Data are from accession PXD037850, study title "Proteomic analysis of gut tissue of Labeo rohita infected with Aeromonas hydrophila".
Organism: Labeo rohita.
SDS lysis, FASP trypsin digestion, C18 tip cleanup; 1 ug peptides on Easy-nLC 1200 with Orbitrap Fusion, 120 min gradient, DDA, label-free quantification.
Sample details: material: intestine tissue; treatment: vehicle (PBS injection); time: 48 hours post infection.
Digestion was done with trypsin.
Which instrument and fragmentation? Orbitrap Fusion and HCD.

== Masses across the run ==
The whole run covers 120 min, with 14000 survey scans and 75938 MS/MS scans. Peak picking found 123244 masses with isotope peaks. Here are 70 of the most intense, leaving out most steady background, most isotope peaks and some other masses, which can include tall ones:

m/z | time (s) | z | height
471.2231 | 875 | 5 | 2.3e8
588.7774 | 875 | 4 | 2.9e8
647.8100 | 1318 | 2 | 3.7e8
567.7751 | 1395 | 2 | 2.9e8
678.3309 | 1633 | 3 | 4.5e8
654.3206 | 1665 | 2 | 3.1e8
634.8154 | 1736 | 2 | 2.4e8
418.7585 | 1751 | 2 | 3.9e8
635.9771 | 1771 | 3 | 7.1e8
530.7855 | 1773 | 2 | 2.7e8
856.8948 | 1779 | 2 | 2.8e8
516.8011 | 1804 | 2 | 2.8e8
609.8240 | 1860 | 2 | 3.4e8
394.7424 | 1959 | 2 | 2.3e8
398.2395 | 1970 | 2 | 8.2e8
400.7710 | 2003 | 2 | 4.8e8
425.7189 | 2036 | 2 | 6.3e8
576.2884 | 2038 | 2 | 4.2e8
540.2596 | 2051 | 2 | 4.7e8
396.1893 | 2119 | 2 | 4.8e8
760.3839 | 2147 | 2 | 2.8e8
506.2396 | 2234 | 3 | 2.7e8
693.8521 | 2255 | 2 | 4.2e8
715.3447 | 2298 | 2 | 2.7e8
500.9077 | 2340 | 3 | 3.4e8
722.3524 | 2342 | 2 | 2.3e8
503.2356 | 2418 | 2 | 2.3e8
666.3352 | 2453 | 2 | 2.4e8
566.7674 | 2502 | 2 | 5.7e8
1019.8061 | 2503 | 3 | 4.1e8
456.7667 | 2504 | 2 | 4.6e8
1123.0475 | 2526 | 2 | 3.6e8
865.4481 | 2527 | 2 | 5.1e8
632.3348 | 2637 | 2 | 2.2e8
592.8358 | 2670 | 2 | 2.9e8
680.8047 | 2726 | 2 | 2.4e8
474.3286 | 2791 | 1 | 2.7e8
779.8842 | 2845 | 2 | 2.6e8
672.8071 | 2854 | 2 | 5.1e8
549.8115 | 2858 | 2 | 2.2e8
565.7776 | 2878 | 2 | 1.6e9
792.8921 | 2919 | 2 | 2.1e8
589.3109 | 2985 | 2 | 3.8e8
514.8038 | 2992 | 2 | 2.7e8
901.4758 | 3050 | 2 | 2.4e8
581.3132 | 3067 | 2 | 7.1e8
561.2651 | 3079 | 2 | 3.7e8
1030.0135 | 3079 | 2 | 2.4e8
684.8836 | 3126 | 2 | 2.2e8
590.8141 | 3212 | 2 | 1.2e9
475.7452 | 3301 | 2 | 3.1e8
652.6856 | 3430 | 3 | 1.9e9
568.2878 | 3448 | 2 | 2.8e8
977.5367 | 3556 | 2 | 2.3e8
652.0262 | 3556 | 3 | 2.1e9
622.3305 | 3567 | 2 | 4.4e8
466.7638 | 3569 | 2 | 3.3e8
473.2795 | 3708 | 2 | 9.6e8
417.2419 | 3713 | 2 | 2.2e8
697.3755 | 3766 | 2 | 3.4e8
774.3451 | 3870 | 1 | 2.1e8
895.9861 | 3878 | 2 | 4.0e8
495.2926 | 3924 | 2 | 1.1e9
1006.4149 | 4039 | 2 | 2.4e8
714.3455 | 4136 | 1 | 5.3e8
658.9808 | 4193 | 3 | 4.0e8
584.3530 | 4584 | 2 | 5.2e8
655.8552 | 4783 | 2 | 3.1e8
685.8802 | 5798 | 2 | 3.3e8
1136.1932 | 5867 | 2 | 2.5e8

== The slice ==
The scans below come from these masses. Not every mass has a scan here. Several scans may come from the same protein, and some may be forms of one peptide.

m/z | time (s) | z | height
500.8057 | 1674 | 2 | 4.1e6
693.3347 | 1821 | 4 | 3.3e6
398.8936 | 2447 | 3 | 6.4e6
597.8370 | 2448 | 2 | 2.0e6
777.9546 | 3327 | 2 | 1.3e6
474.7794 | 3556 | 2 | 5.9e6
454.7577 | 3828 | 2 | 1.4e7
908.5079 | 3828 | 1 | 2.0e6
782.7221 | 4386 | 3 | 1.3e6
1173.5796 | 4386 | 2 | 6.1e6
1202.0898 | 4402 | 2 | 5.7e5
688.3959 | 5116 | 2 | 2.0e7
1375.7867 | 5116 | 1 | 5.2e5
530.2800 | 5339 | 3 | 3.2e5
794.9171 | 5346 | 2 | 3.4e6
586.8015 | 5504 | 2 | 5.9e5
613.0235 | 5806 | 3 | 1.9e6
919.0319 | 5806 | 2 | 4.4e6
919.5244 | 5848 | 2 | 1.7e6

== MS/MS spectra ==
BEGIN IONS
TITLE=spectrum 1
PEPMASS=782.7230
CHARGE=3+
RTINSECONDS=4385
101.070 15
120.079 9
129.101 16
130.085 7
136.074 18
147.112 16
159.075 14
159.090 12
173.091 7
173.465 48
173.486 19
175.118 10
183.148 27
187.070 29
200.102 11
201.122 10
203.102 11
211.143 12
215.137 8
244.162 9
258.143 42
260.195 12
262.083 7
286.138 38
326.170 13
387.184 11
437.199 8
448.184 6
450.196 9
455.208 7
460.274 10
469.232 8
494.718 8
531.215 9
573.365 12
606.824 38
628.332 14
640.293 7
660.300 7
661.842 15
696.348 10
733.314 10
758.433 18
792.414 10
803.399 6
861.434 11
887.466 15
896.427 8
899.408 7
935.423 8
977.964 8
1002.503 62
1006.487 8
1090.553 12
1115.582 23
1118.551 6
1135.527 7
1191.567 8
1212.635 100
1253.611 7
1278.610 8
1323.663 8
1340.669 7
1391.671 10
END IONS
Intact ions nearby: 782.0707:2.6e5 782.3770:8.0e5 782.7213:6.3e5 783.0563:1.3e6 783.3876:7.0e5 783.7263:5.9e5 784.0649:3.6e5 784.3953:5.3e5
Candidate peptides:
1. GEVTC[+57.0215]SVTTAQPLDEANLAELK	0.99
Fragment annotation: imm Q = 101.070; y1-H2O = 129.101; y1-NH3 = 130.085; y1 = 147.112; a2 = 159.075; internal-TA = 173.091; internal-PL-CO = 183.148; b2 = 187.070; internal-AQ = 200.102; internal-VT = 201.122; internal-TT = 203.102; internal-PL = 211.143; a3 = 258.143; y2 = 260.195; internal-TC[+57.0215] = 262.083; b3 = 286.138; internal-PLD = 326.170; b4 = 387.184; internal-VTC[+57.0215]S = 448.184; internal-PLDE = 455.208; y4 = 460.274; y11^2 = 606.824; internal-PLDEAN = 640.293; y12-H2O^2 = 661.842; b7 = 733.314; y7 = 758.433; y9 = 1002.503; y10 = 1115.582; y11 = 1212.635; y12-NH3 = 1323.663

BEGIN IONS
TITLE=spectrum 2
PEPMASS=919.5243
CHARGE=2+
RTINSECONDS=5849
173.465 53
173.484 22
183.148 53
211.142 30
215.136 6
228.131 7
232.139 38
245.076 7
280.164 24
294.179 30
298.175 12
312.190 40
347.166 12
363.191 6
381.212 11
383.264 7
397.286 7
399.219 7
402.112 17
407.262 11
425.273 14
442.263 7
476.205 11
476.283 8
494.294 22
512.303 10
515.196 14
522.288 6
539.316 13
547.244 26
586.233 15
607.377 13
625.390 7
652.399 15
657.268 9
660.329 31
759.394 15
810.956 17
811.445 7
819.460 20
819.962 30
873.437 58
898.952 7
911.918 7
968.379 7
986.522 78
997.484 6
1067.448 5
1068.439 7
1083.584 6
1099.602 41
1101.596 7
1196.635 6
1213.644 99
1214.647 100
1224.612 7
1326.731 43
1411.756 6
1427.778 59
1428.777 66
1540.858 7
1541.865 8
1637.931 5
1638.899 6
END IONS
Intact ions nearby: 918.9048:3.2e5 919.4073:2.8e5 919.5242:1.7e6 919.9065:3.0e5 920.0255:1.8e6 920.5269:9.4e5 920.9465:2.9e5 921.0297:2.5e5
Candidate peptides:
1. LSPITINLINVLAEN[+0.9840]GR	0.99
Fragment annotation: internal-PI-CO = 183.148; internal-PI = 211.142; internal-IT = 215.136; internal-IN = 228.131; y2 = 232.139; internal-EN[+0.9840] = 245.076; b3-H2O = 280.164; internal-PIT-H2O = 294.179; b3 = 298.175; internal-PIT = 312.190; y3 = 347.166; internal-SPIT = 399.219; internal-PITI = 425.273; internal-ITIN = 442.263; y4 = 476.205; b5-H2O = 494.294; b5 = 512.303; internal-PITIN = 539.316; y5 = 547.244; b6-H2O = 607.377; b6 = 625.390; internal-PITINL = 652.399; y6 = 660.329; y7 = 759.394; y15-NH3^2 = 810.956; y15^2 = 819.460; y15^2+i = 819.962; y8 = 873.437; y9 = 986.522; y10 = 1099.602; y11 = 1213.644; y11+i = 1214.647; y12 = 1326.731; y13 = 1427.778; y13+i = 1428.777; y14 = 1540.858; y14+i = 1541.865; y15 = 1637.931

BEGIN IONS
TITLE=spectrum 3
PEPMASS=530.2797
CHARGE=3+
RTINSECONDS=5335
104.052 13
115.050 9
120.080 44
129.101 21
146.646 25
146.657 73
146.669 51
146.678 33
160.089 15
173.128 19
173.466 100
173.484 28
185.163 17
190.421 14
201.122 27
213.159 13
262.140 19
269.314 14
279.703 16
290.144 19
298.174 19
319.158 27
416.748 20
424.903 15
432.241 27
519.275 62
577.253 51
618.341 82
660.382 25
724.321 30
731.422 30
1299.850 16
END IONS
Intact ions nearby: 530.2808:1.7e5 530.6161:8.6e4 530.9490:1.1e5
Candidate peptides:
1. SDPSILGGMIVSIGDK	0.90
Fragment annotation: imm M = 104.052; y1-H2O = 129.101; y2 = 262.140; internal-PSI = 298.174; y3 = 319.158; y4 = 432.241; y5 = 519.275; y6 = 618.341; y7 = 731.422

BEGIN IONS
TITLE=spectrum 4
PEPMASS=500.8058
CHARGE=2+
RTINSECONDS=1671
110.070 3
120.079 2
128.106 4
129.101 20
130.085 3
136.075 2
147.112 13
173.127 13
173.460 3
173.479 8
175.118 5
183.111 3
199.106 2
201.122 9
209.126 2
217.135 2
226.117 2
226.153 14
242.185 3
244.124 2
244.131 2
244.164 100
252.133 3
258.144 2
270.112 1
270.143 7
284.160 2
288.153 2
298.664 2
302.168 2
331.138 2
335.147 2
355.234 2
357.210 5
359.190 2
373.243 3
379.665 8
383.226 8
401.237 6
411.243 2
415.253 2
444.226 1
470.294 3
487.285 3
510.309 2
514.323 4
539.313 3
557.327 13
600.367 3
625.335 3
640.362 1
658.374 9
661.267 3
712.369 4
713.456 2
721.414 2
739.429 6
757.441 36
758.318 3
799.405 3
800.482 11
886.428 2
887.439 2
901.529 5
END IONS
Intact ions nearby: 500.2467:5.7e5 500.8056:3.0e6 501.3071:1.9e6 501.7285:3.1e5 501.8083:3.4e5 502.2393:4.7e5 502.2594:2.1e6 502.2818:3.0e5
Candidate peptides:
1. VTSLIKDPK	0.99
Fragment annotation: y1-H2O = 129.101; y1-NH3 = 130.085; y1 = 147.112; a2 = 173.127; b2-H2O = 183.111; b2 = 201.122; y2-H2O = 226.153; internal-IK = 242.185; y2 = 244.164; b3-H2O = 270.143; internal-TSL-H2O = 284.160; b3 = 288.153; internal-TSL = 302.168; internal-IKD = 357.210; y3 = 359.190; a4 = 373.243; b4-H2O = 383.226; b4 = 401.237; internal-TSLI = 415.253; internal-LIKD = 470.294; y4 = 487.285; b5 = 514.323; y5 = 600.367; y6 = 713.456; b7-H2O = 739.429; b7 = 757.441; y7 = 800.482; y8 = 901.529

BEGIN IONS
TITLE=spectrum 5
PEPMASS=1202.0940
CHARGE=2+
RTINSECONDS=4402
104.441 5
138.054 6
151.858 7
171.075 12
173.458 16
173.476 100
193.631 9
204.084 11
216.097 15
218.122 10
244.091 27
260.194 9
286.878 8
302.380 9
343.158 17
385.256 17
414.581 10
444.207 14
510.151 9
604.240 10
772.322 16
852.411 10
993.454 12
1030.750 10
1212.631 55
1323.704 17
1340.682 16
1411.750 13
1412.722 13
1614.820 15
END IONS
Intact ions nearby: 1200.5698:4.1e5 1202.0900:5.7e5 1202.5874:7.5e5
Candidate peptides:
1. [+57.0215]-GEVTC[+57.0215]SVTTAQPLDEANLAELK	0.40
Fragment annotation: a2 = 216.097; b2 = 244.091; y2 = 260.194; b3 = 343.158; b4 = 444.207; b5 = 604.240; b7-H2O = 772.322; y11 = 1212.631; y12 = 1340.682; y13 = 1411.750

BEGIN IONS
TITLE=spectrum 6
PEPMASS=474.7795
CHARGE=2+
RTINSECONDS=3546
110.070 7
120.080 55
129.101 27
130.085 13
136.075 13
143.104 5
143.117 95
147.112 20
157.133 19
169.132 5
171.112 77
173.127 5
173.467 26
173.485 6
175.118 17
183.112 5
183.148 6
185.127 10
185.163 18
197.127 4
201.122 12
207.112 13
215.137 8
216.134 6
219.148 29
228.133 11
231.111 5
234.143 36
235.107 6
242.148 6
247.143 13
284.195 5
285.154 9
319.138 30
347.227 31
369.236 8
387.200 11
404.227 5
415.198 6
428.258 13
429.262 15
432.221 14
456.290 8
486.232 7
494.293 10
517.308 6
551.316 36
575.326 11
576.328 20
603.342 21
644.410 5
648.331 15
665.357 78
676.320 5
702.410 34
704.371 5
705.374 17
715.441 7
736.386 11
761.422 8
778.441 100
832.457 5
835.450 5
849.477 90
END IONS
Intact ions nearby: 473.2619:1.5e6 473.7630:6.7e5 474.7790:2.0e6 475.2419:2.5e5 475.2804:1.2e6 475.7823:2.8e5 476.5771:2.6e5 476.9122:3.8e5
Candidate peptides:
1. VALNGFLSK	0.99
Fragment annotation: imm F = 120.080; y1-H2O = 129.101; y1-NH3 = 130.085; a2 = 143.117; y1 = 147.112; internal-AL-CO = 157.133; b2 = 171.112; internal-LS-CO = 173.127; internal-LS-H2O = 183.112; internal-AL = 185.127; internal-LS = 201.122; y2-H2O = 216.134; internal-LN = 228.133; y2 = 234.143; b3 = 284.195; internal-LNG = 285.154; internal-NGF = 319.138; y3 = 347.227; internal-LNGF = 432.221; y4 = 494.293; y5 = 551.316; y6-NH3 = 648.331; y6 = 665.357; y7-NH3 = 761.422; y7 = 778.441; y8-NH3 = 832.457; y8 = 849.477

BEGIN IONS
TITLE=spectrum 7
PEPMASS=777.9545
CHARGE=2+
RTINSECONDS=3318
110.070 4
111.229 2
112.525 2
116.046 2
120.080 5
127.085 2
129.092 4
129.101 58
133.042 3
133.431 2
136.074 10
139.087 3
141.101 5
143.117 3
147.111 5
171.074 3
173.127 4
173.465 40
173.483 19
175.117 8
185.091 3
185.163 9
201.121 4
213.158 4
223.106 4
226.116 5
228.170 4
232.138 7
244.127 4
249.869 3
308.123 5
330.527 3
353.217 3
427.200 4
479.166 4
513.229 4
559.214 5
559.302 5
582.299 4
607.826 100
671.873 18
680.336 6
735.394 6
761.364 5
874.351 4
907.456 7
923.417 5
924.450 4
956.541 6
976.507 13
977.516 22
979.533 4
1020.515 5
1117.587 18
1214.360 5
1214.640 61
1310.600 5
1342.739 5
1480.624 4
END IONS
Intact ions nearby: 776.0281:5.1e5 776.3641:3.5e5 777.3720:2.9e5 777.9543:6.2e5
Candidate peptides:
1. LVKPPIQVYGVEGR	0.99
Fragment annotation: imm Y = 136.074; y1 = 175.117; a2 = 185.163; b2 = 213.158; internal-VK = 228.170; y2 = 232.138; y10^2 = 559.302; y11^2 = 607.826; y12^2 = 671.873; y6 = 680.336; y8 = 907.456; y10 = 1117.587; y11 = 1214.640; y12 = 1342.739

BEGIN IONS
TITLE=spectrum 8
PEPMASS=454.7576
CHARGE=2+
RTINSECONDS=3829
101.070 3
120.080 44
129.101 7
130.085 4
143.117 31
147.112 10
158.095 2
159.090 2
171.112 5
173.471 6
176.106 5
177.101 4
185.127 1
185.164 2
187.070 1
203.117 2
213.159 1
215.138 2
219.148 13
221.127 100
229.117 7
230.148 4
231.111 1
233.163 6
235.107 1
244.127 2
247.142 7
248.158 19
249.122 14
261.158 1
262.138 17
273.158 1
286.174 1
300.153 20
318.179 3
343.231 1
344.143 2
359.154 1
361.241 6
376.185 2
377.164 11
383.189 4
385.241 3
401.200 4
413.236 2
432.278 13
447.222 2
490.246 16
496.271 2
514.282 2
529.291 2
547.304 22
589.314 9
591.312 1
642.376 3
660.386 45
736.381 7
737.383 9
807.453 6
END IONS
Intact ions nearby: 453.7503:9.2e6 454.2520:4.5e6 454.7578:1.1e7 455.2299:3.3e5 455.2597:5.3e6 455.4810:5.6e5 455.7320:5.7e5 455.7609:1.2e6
Candidate peptides:
1. TFIDALTK	0.99
Fragment annotation: imm F = 120.080; y1-H2O = 129.101; y1-NH3 = 130.085; y1 = 147.112; internal-AL = 185.127; internal-DA = 187.070; internal-LT = 215.138; a2 = 221.127; internal-ID = 229.117; y2-H2O = 230.148; b2-H2O = 231.111; internal-FI-CO = 233.163; y2 = 248.158; b2 = 249.122; internal-FI = 261.158; internal-ALT = 286.174; internal-IDA = 300.153; y3-H2O = 343.231; y3 = 361.241; internal-FID = 376.185; internal-DALT = 401.200; internal-IDAL = 413.236; y4 = 432.278; internal-FIDA = 447.222; y5-H2O = 529.291; y5 = 547.304; y6-H2O = 642.376; y6 = 660.386; y7 = 807.453
Probably co-isolated: GLFVIDDK (2+), giving b2 = 171.112; y2 = 262.138; b3 = 318.179; y3 = 377.164; y4 = 490.246; y5 = 589.314; y6 = 736.381

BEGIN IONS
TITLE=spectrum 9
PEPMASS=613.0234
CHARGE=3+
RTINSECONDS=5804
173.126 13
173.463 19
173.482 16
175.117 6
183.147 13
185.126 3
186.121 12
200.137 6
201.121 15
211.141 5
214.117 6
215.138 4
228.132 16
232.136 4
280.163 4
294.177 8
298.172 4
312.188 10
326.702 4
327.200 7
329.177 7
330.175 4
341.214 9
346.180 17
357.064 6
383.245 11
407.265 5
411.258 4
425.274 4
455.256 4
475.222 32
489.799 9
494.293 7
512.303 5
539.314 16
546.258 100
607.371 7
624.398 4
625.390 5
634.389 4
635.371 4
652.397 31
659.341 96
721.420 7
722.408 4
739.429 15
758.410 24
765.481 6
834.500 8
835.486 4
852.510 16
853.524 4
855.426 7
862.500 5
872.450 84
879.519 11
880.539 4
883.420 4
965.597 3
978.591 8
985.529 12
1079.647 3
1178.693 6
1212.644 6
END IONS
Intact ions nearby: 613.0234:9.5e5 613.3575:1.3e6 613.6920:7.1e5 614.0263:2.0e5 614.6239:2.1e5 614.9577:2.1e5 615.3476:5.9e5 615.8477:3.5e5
Against scan 2, this peptide measures about 0.99 Da lighter. The peaks in common include scan 2's b3, b5, b6 and y2. Shifted by that mass: scan 2's y3 to 346.180, y4 to 475.222, y5 to 546.258, y6 to 659.341, y7 to 758.410.
Candidate peptides:
1. LSPITINLINVLAENGR	0.99
Fragment annotation: a2 = 173.126; y1 = 175.117; internal-PI-CO = 183.147; internal-LA = 185.126; internal-NV-CO = 186.121; internal-IN-CO = 200.137; b2 = 201.121; internal-PI = 211.141; internal-NV = 214.117; internal-IT = 215.138; internal-IN = 228.132; y2 = 232.136; b3-H2O = 280.163; internal-PIT-H2O = 294.177; b3 = 298.172; internal-PIT = 312.188; internal-INV = 327.200; internal-TIN = 329.177; y6^2 = 330.175; internal-INL = 341.214; y3 = 346.180; b4 = 411.258; internal-PITI = 425.274; internal-NLIN = 455.256; y4 = 475.222; b5-H2O = 494.293; b5 = 512.303; internal-PITIN = 539.314; y5 = 546.258; b6-H2O = 607.371; b6 = 625.390; internal-PITINL = 652.397; y6 = 659.341; b7-H2O = 721.420; b7-NH3 = 722.408; b7 = 739.429; y7 = 758.410; b8-H2O = 834.500; b8-NH3 = 835.486; b8 = 852.510; y8-NH3 = 855.426; y8 = 872.450; b9 = 965.597; y9 = 985.529; b10 = 1079.647; b11 = 1178.693; y11 = 1212.644

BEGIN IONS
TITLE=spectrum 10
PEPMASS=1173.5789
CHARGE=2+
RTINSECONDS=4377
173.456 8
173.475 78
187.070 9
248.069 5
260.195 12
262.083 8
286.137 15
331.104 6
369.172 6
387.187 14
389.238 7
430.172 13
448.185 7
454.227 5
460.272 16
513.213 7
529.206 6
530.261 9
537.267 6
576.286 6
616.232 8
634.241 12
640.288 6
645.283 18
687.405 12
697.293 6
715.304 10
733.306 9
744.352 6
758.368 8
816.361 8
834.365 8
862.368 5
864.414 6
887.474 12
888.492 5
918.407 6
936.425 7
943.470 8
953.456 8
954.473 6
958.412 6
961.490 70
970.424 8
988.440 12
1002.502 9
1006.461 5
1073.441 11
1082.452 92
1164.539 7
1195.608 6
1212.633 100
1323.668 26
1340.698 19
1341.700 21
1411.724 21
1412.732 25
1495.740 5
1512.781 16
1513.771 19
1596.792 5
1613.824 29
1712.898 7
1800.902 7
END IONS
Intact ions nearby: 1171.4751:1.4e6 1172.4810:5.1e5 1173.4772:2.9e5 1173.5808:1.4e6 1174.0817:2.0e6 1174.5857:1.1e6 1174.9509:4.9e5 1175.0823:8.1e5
The same neutral mass as scan 1, in a different charge state and at about the same time. The peaks in common include scan 1's b2, b3, b4, b7, y2, y4, y9 and y11.
Candidate peptides:
1. GEVTC[+57.0215]SVTTAQPLDEANLAELK	0.99
Fragment annotation: b2 = 187.070; internal-C[+57.0215]S = 248.069; y2 = 260.195; internal-TC[+57.0215] = 262.083; b3 = 286.137; b4-H2O = 369.172; b4 = 387.187; y3 = 389.238; internal-VTC[+57.0215]S = 448.185; internal-QPLD = 454.227; y4 = 460.272; b5-H2O = 529.206; b6-H2O = 616.232; b6 = 634.241; internal-PLDEAN = 640.288; y6 = 687.405; b7-H2O = 715.304; b7 = 733.306; b8-H2O = 816.361; b8 = 834.365; y8 = 887.474; b10-H2O = 988.440; y9 = 1002.502; b10 = 1006.461; y11-NH3 = 1195.608; y11 = 1212.633; y12-NH3 = 1323.668; y12 = 1340.698; y12+i = 1341.700; y13 = 1411.724; y13+i = 1412.732; y14-NH3 = 1495.740; y14 = 1512.781; y15-NH3 = 1596.792; y15 = 1613.824; y16 = 1712.898

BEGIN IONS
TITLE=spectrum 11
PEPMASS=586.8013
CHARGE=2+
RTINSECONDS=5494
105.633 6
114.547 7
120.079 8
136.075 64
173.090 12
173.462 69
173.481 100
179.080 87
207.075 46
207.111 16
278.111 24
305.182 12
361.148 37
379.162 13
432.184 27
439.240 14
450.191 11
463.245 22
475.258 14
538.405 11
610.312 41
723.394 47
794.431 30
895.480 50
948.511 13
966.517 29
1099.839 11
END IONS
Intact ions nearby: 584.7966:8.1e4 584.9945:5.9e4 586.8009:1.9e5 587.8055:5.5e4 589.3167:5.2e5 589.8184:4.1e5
Candidate peptides:
1. [+43.0058]-YATALFSAASK	0.90
Fragment annotation: imm F = 120.079; imm Y = 136.075; internal-AT = 173.090; a1 = 179.080; b1 = 207.075; b2 = 278.111; y3 = 305.182; b3-H2O = 361.148; b3 = 379.162; b4-H2O = 432.184; y9-H2O^2 = 439.240; b4 = 450.191; y5 = 463.245; y6 = 610.312; y7 = 723.394; y8 = 794.431; y9 = 895.480; y10-H2O = 948.511; y10 = 966.517

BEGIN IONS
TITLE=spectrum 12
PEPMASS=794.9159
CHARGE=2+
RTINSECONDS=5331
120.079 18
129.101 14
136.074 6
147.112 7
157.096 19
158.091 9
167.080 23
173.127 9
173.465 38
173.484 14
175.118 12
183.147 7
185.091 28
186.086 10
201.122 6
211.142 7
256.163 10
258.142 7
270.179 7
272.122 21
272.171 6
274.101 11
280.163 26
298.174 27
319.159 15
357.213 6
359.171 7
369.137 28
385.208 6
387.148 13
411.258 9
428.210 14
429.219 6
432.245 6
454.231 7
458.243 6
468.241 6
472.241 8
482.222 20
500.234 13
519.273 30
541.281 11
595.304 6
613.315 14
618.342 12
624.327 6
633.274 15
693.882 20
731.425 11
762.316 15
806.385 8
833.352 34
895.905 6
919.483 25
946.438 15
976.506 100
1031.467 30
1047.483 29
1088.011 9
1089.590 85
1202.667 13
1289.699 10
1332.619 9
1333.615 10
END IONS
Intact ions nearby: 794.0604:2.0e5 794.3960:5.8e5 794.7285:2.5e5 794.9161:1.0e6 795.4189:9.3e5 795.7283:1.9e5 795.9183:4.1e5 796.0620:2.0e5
Same neutral mass as scan 3, in a different charge state and at about the same time. The peaks in common include scan 3's y3, y4, y5, y6 and y7.
Candidate peptides:
1. SDPSILGGMIVSIGDK	0.99
Fragment annotation: y1-H2O = 129.101; y1 = 147.112; internal-PS-CO = 157.096; internal-PS-H2O = 167.080; internal-SI-CO = 173.127; internal-PS = 185.091; internal-SI = 201.122; internal-SIG = 258.142; a3 = 272.122; internal-PSI-H2O = 280.163; internal-PSI = 298.174; y3 = 319.159; internal-VSIG = 357.213; internal-LGGM = 359.171; b4-H2O = 369.137; b4 = 387.148; internal-PSIL = 411.258; y4 = 432.245; a5 = 472.241; b5-H2O = 482.222; b5 = 500.234; y5 = 519.273; b6-H2O = 595.304; b6 = 613.315; y6 = 618.342; y14^2 = 693.882; y7 = 731.425; y9 = 919.483; y10 = 976.506; y11 = 1089.590; y12 = 1202.667; y13 = 1289.699

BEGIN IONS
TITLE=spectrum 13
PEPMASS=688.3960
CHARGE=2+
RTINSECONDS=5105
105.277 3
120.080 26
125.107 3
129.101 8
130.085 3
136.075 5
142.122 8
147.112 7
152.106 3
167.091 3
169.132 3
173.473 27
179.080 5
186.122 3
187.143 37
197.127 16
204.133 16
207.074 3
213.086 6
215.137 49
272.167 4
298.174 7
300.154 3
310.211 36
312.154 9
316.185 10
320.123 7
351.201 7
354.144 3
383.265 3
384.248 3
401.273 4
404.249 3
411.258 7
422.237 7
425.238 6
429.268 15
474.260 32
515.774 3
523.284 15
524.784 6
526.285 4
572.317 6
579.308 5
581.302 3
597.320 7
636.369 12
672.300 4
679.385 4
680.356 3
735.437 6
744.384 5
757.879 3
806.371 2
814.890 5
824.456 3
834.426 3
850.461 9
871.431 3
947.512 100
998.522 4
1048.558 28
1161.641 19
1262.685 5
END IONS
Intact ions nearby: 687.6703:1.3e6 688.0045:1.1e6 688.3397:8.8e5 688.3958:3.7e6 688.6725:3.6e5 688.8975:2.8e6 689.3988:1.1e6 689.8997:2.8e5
Candidate peptides:
1. LTLTPDVITAFGK	0.99
Fragment annotation: imm F = 120.080; y1-H2O = 129.101; y1-NH3 = 130.085; y1 = 147.112; y2-H2O = 186.122; a2 = 187.143; b2-H2O = 197.127; y2 = 204.133; internal-PD = 213.086; b2 = 215.137; internal-TLT-H2O = 298.174; b3-H2O = 310.211; internal-PDV = 312.154; internal-TLT = 316.185; y3 = 351.201; a4 = 401.273; b4-H2O = 411.258; y4 = 422.237; internal-PDVI = 425.238; b4 = 429.268; y9^2 = 474.260; y10-H2O^2 = 515.774; y5 = 523.284; y10^2 = 524.784; internal-PDVIT = 526.285; y11-H2O^2 = 572.317; internal-PDVITA = 597.320; y6 = 636.369; precursor-H2O^2 = 679.385; y7 = 735.437; y8 = 850.461; y9 = 947.512; y10 = 1048.558; y11 = 1161.641; y12 = 1262.685

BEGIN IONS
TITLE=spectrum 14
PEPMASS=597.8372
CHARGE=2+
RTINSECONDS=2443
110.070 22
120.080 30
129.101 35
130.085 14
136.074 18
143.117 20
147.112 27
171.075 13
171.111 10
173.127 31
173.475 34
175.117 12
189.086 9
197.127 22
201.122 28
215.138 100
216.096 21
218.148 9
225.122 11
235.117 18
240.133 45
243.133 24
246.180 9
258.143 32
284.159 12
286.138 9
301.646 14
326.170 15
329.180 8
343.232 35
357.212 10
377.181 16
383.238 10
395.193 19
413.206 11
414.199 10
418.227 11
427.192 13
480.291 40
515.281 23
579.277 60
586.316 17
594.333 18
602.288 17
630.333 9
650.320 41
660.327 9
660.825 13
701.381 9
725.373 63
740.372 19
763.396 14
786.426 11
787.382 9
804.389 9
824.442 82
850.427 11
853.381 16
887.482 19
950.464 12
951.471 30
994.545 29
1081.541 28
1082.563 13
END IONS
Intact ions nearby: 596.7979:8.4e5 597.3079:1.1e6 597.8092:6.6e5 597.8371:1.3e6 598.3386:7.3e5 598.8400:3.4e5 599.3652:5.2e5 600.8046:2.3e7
Candidate peptides:
1. LSGIVMNPHVK	0.99
Fragment annotation: imm H = 110.070; y1-H2O = 129.101; y1-NH3 = 130.085; y1 = 147.112; a2 = 173.127; b2 = 201.122; b3-H2O = 240.133; y2 = 246.180; b3 = 258.143; internal-SGIV = 357.212; y3 = 383.238; y4 = 480.291; y5 = 594.333; y6 = 725.373; y7 = 824.442; y9 = 994.545
Probably co-isolated: EITSLAPSTM[+15.9949]K (2+), giving b2 = 243.133; y3 = 395.193; y5 = 579.277; y7 = 763.396; y8 = 850.427; y9 = 951.471

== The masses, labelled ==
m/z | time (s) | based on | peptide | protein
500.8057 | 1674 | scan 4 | VTSLIKDPK | ATP synthase peripheral stalk subunit OSCP, mitochondrial (A0A498NAQ8)
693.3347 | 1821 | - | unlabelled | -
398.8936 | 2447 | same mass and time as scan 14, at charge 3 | LSGIVMNPHVK | ATP synthase peripheral stalk subunit OSCP, mitochondrial (A0A498NAQ8)
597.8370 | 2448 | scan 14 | LSGIVMNPHVK | ATP synthase peripheral stalk subunit OSCP, mitochondrial (A0A498NAQ8)
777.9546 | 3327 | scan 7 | LVKPPIQVYGVEGR | ATP synthase peripheral stalk subunit OSCP, mitochondrial (A0A498NAQ8)
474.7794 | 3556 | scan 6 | VALNGFLSK | ATP synthase peripheral stalk subunit OSCP, mitochondrial (A0A498NAQ8)
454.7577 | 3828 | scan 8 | TFIDALTK | ATP synthase peripheral stalk subunit OSCP, mitochondrial (A0A498NAQ8)
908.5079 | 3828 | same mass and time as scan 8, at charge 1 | TFIDALTK | ATP synthase peripheral stalk subunit OSCP, mitochondrial (A0A498NAQ8)
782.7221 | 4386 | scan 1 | GEVTC[+57.0215]SVTTAQPLDEANLAELK | ATP synthase peripheral stalk subunit OSCP, mitochondrial (A0A498NAQ8)
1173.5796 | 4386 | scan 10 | GEVTC[+57.0215]SVTTAQPLDEANLAELK | ATP synthase peripheral stalk subunit OSCP, mitochondrial (A0A498NAQ8)
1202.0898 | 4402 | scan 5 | [+57.0215]-GEVTC[+57.0215]SVTTAQPLDEANLAELK (only a guess) | ATP synthase peripheral stalk subunit OSCP, mitochondrial (A0A498NAQ8), if the peptide is right
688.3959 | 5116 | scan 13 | LTLTPDVITAFGK | ATP synthase peripheral stalk subunit OSCP, mitochondrial (A0A498NAQ8)
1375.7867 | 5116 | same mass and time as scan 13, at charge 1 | LTLTPDVITAFGK | ATP synthase peripheral stalk subunit OSCP, mitochondrial (A0A498NAQ8)
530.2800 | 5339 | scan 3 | SDPSILGGMIVSIGDK | ATP synthase peripheral stalk subunit OSCP, mitochondrial (A0A498NAQ8)
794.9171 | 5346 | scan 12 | SDPSILGGMIVSIGDK | ATP synthase peripheral stalk subunit OSCP, mitochondrial (A0A498NAQ8)
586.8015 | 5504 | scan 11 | [+43.0058]-YATALFSAASK | ATP synthase peripheral stalk subunit OSCP, mitochondrial (A0A498NAQ8)
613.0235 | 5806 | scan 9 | LSPITINLINVLAENGR | ATP synthase peripheral stalk subunit OSCP, mitochondrial (A0A498NAQ8)
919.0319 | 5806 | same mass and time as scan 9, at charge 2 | LSPITINLINVLAENGR | ATP synthase peripheral stalk subunit OSCP, mitochondrial (A0A498NAQ8)
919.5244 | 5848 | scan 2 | LSPITINLINVLAEN[+0.9840]GR | ATP synthase peripheral stalk subunit OSCP, mitochondrial (A0A498NAQ8)

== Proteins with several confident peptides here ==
- Scans 1, 2, 3, 4, 6, 7, 8, 9, 10, 11, 12, 13 and 14: 10 peptides of ATP synthase peripheral stalk subunit OSCP, mitochondrial (ROHU_018661, A0A498NAQ8). These scans cover residues 24-48, 62-81, 88-95, 98-127, 134-164 and 174-189 of its 209 residues. Scan 5 may belong here too.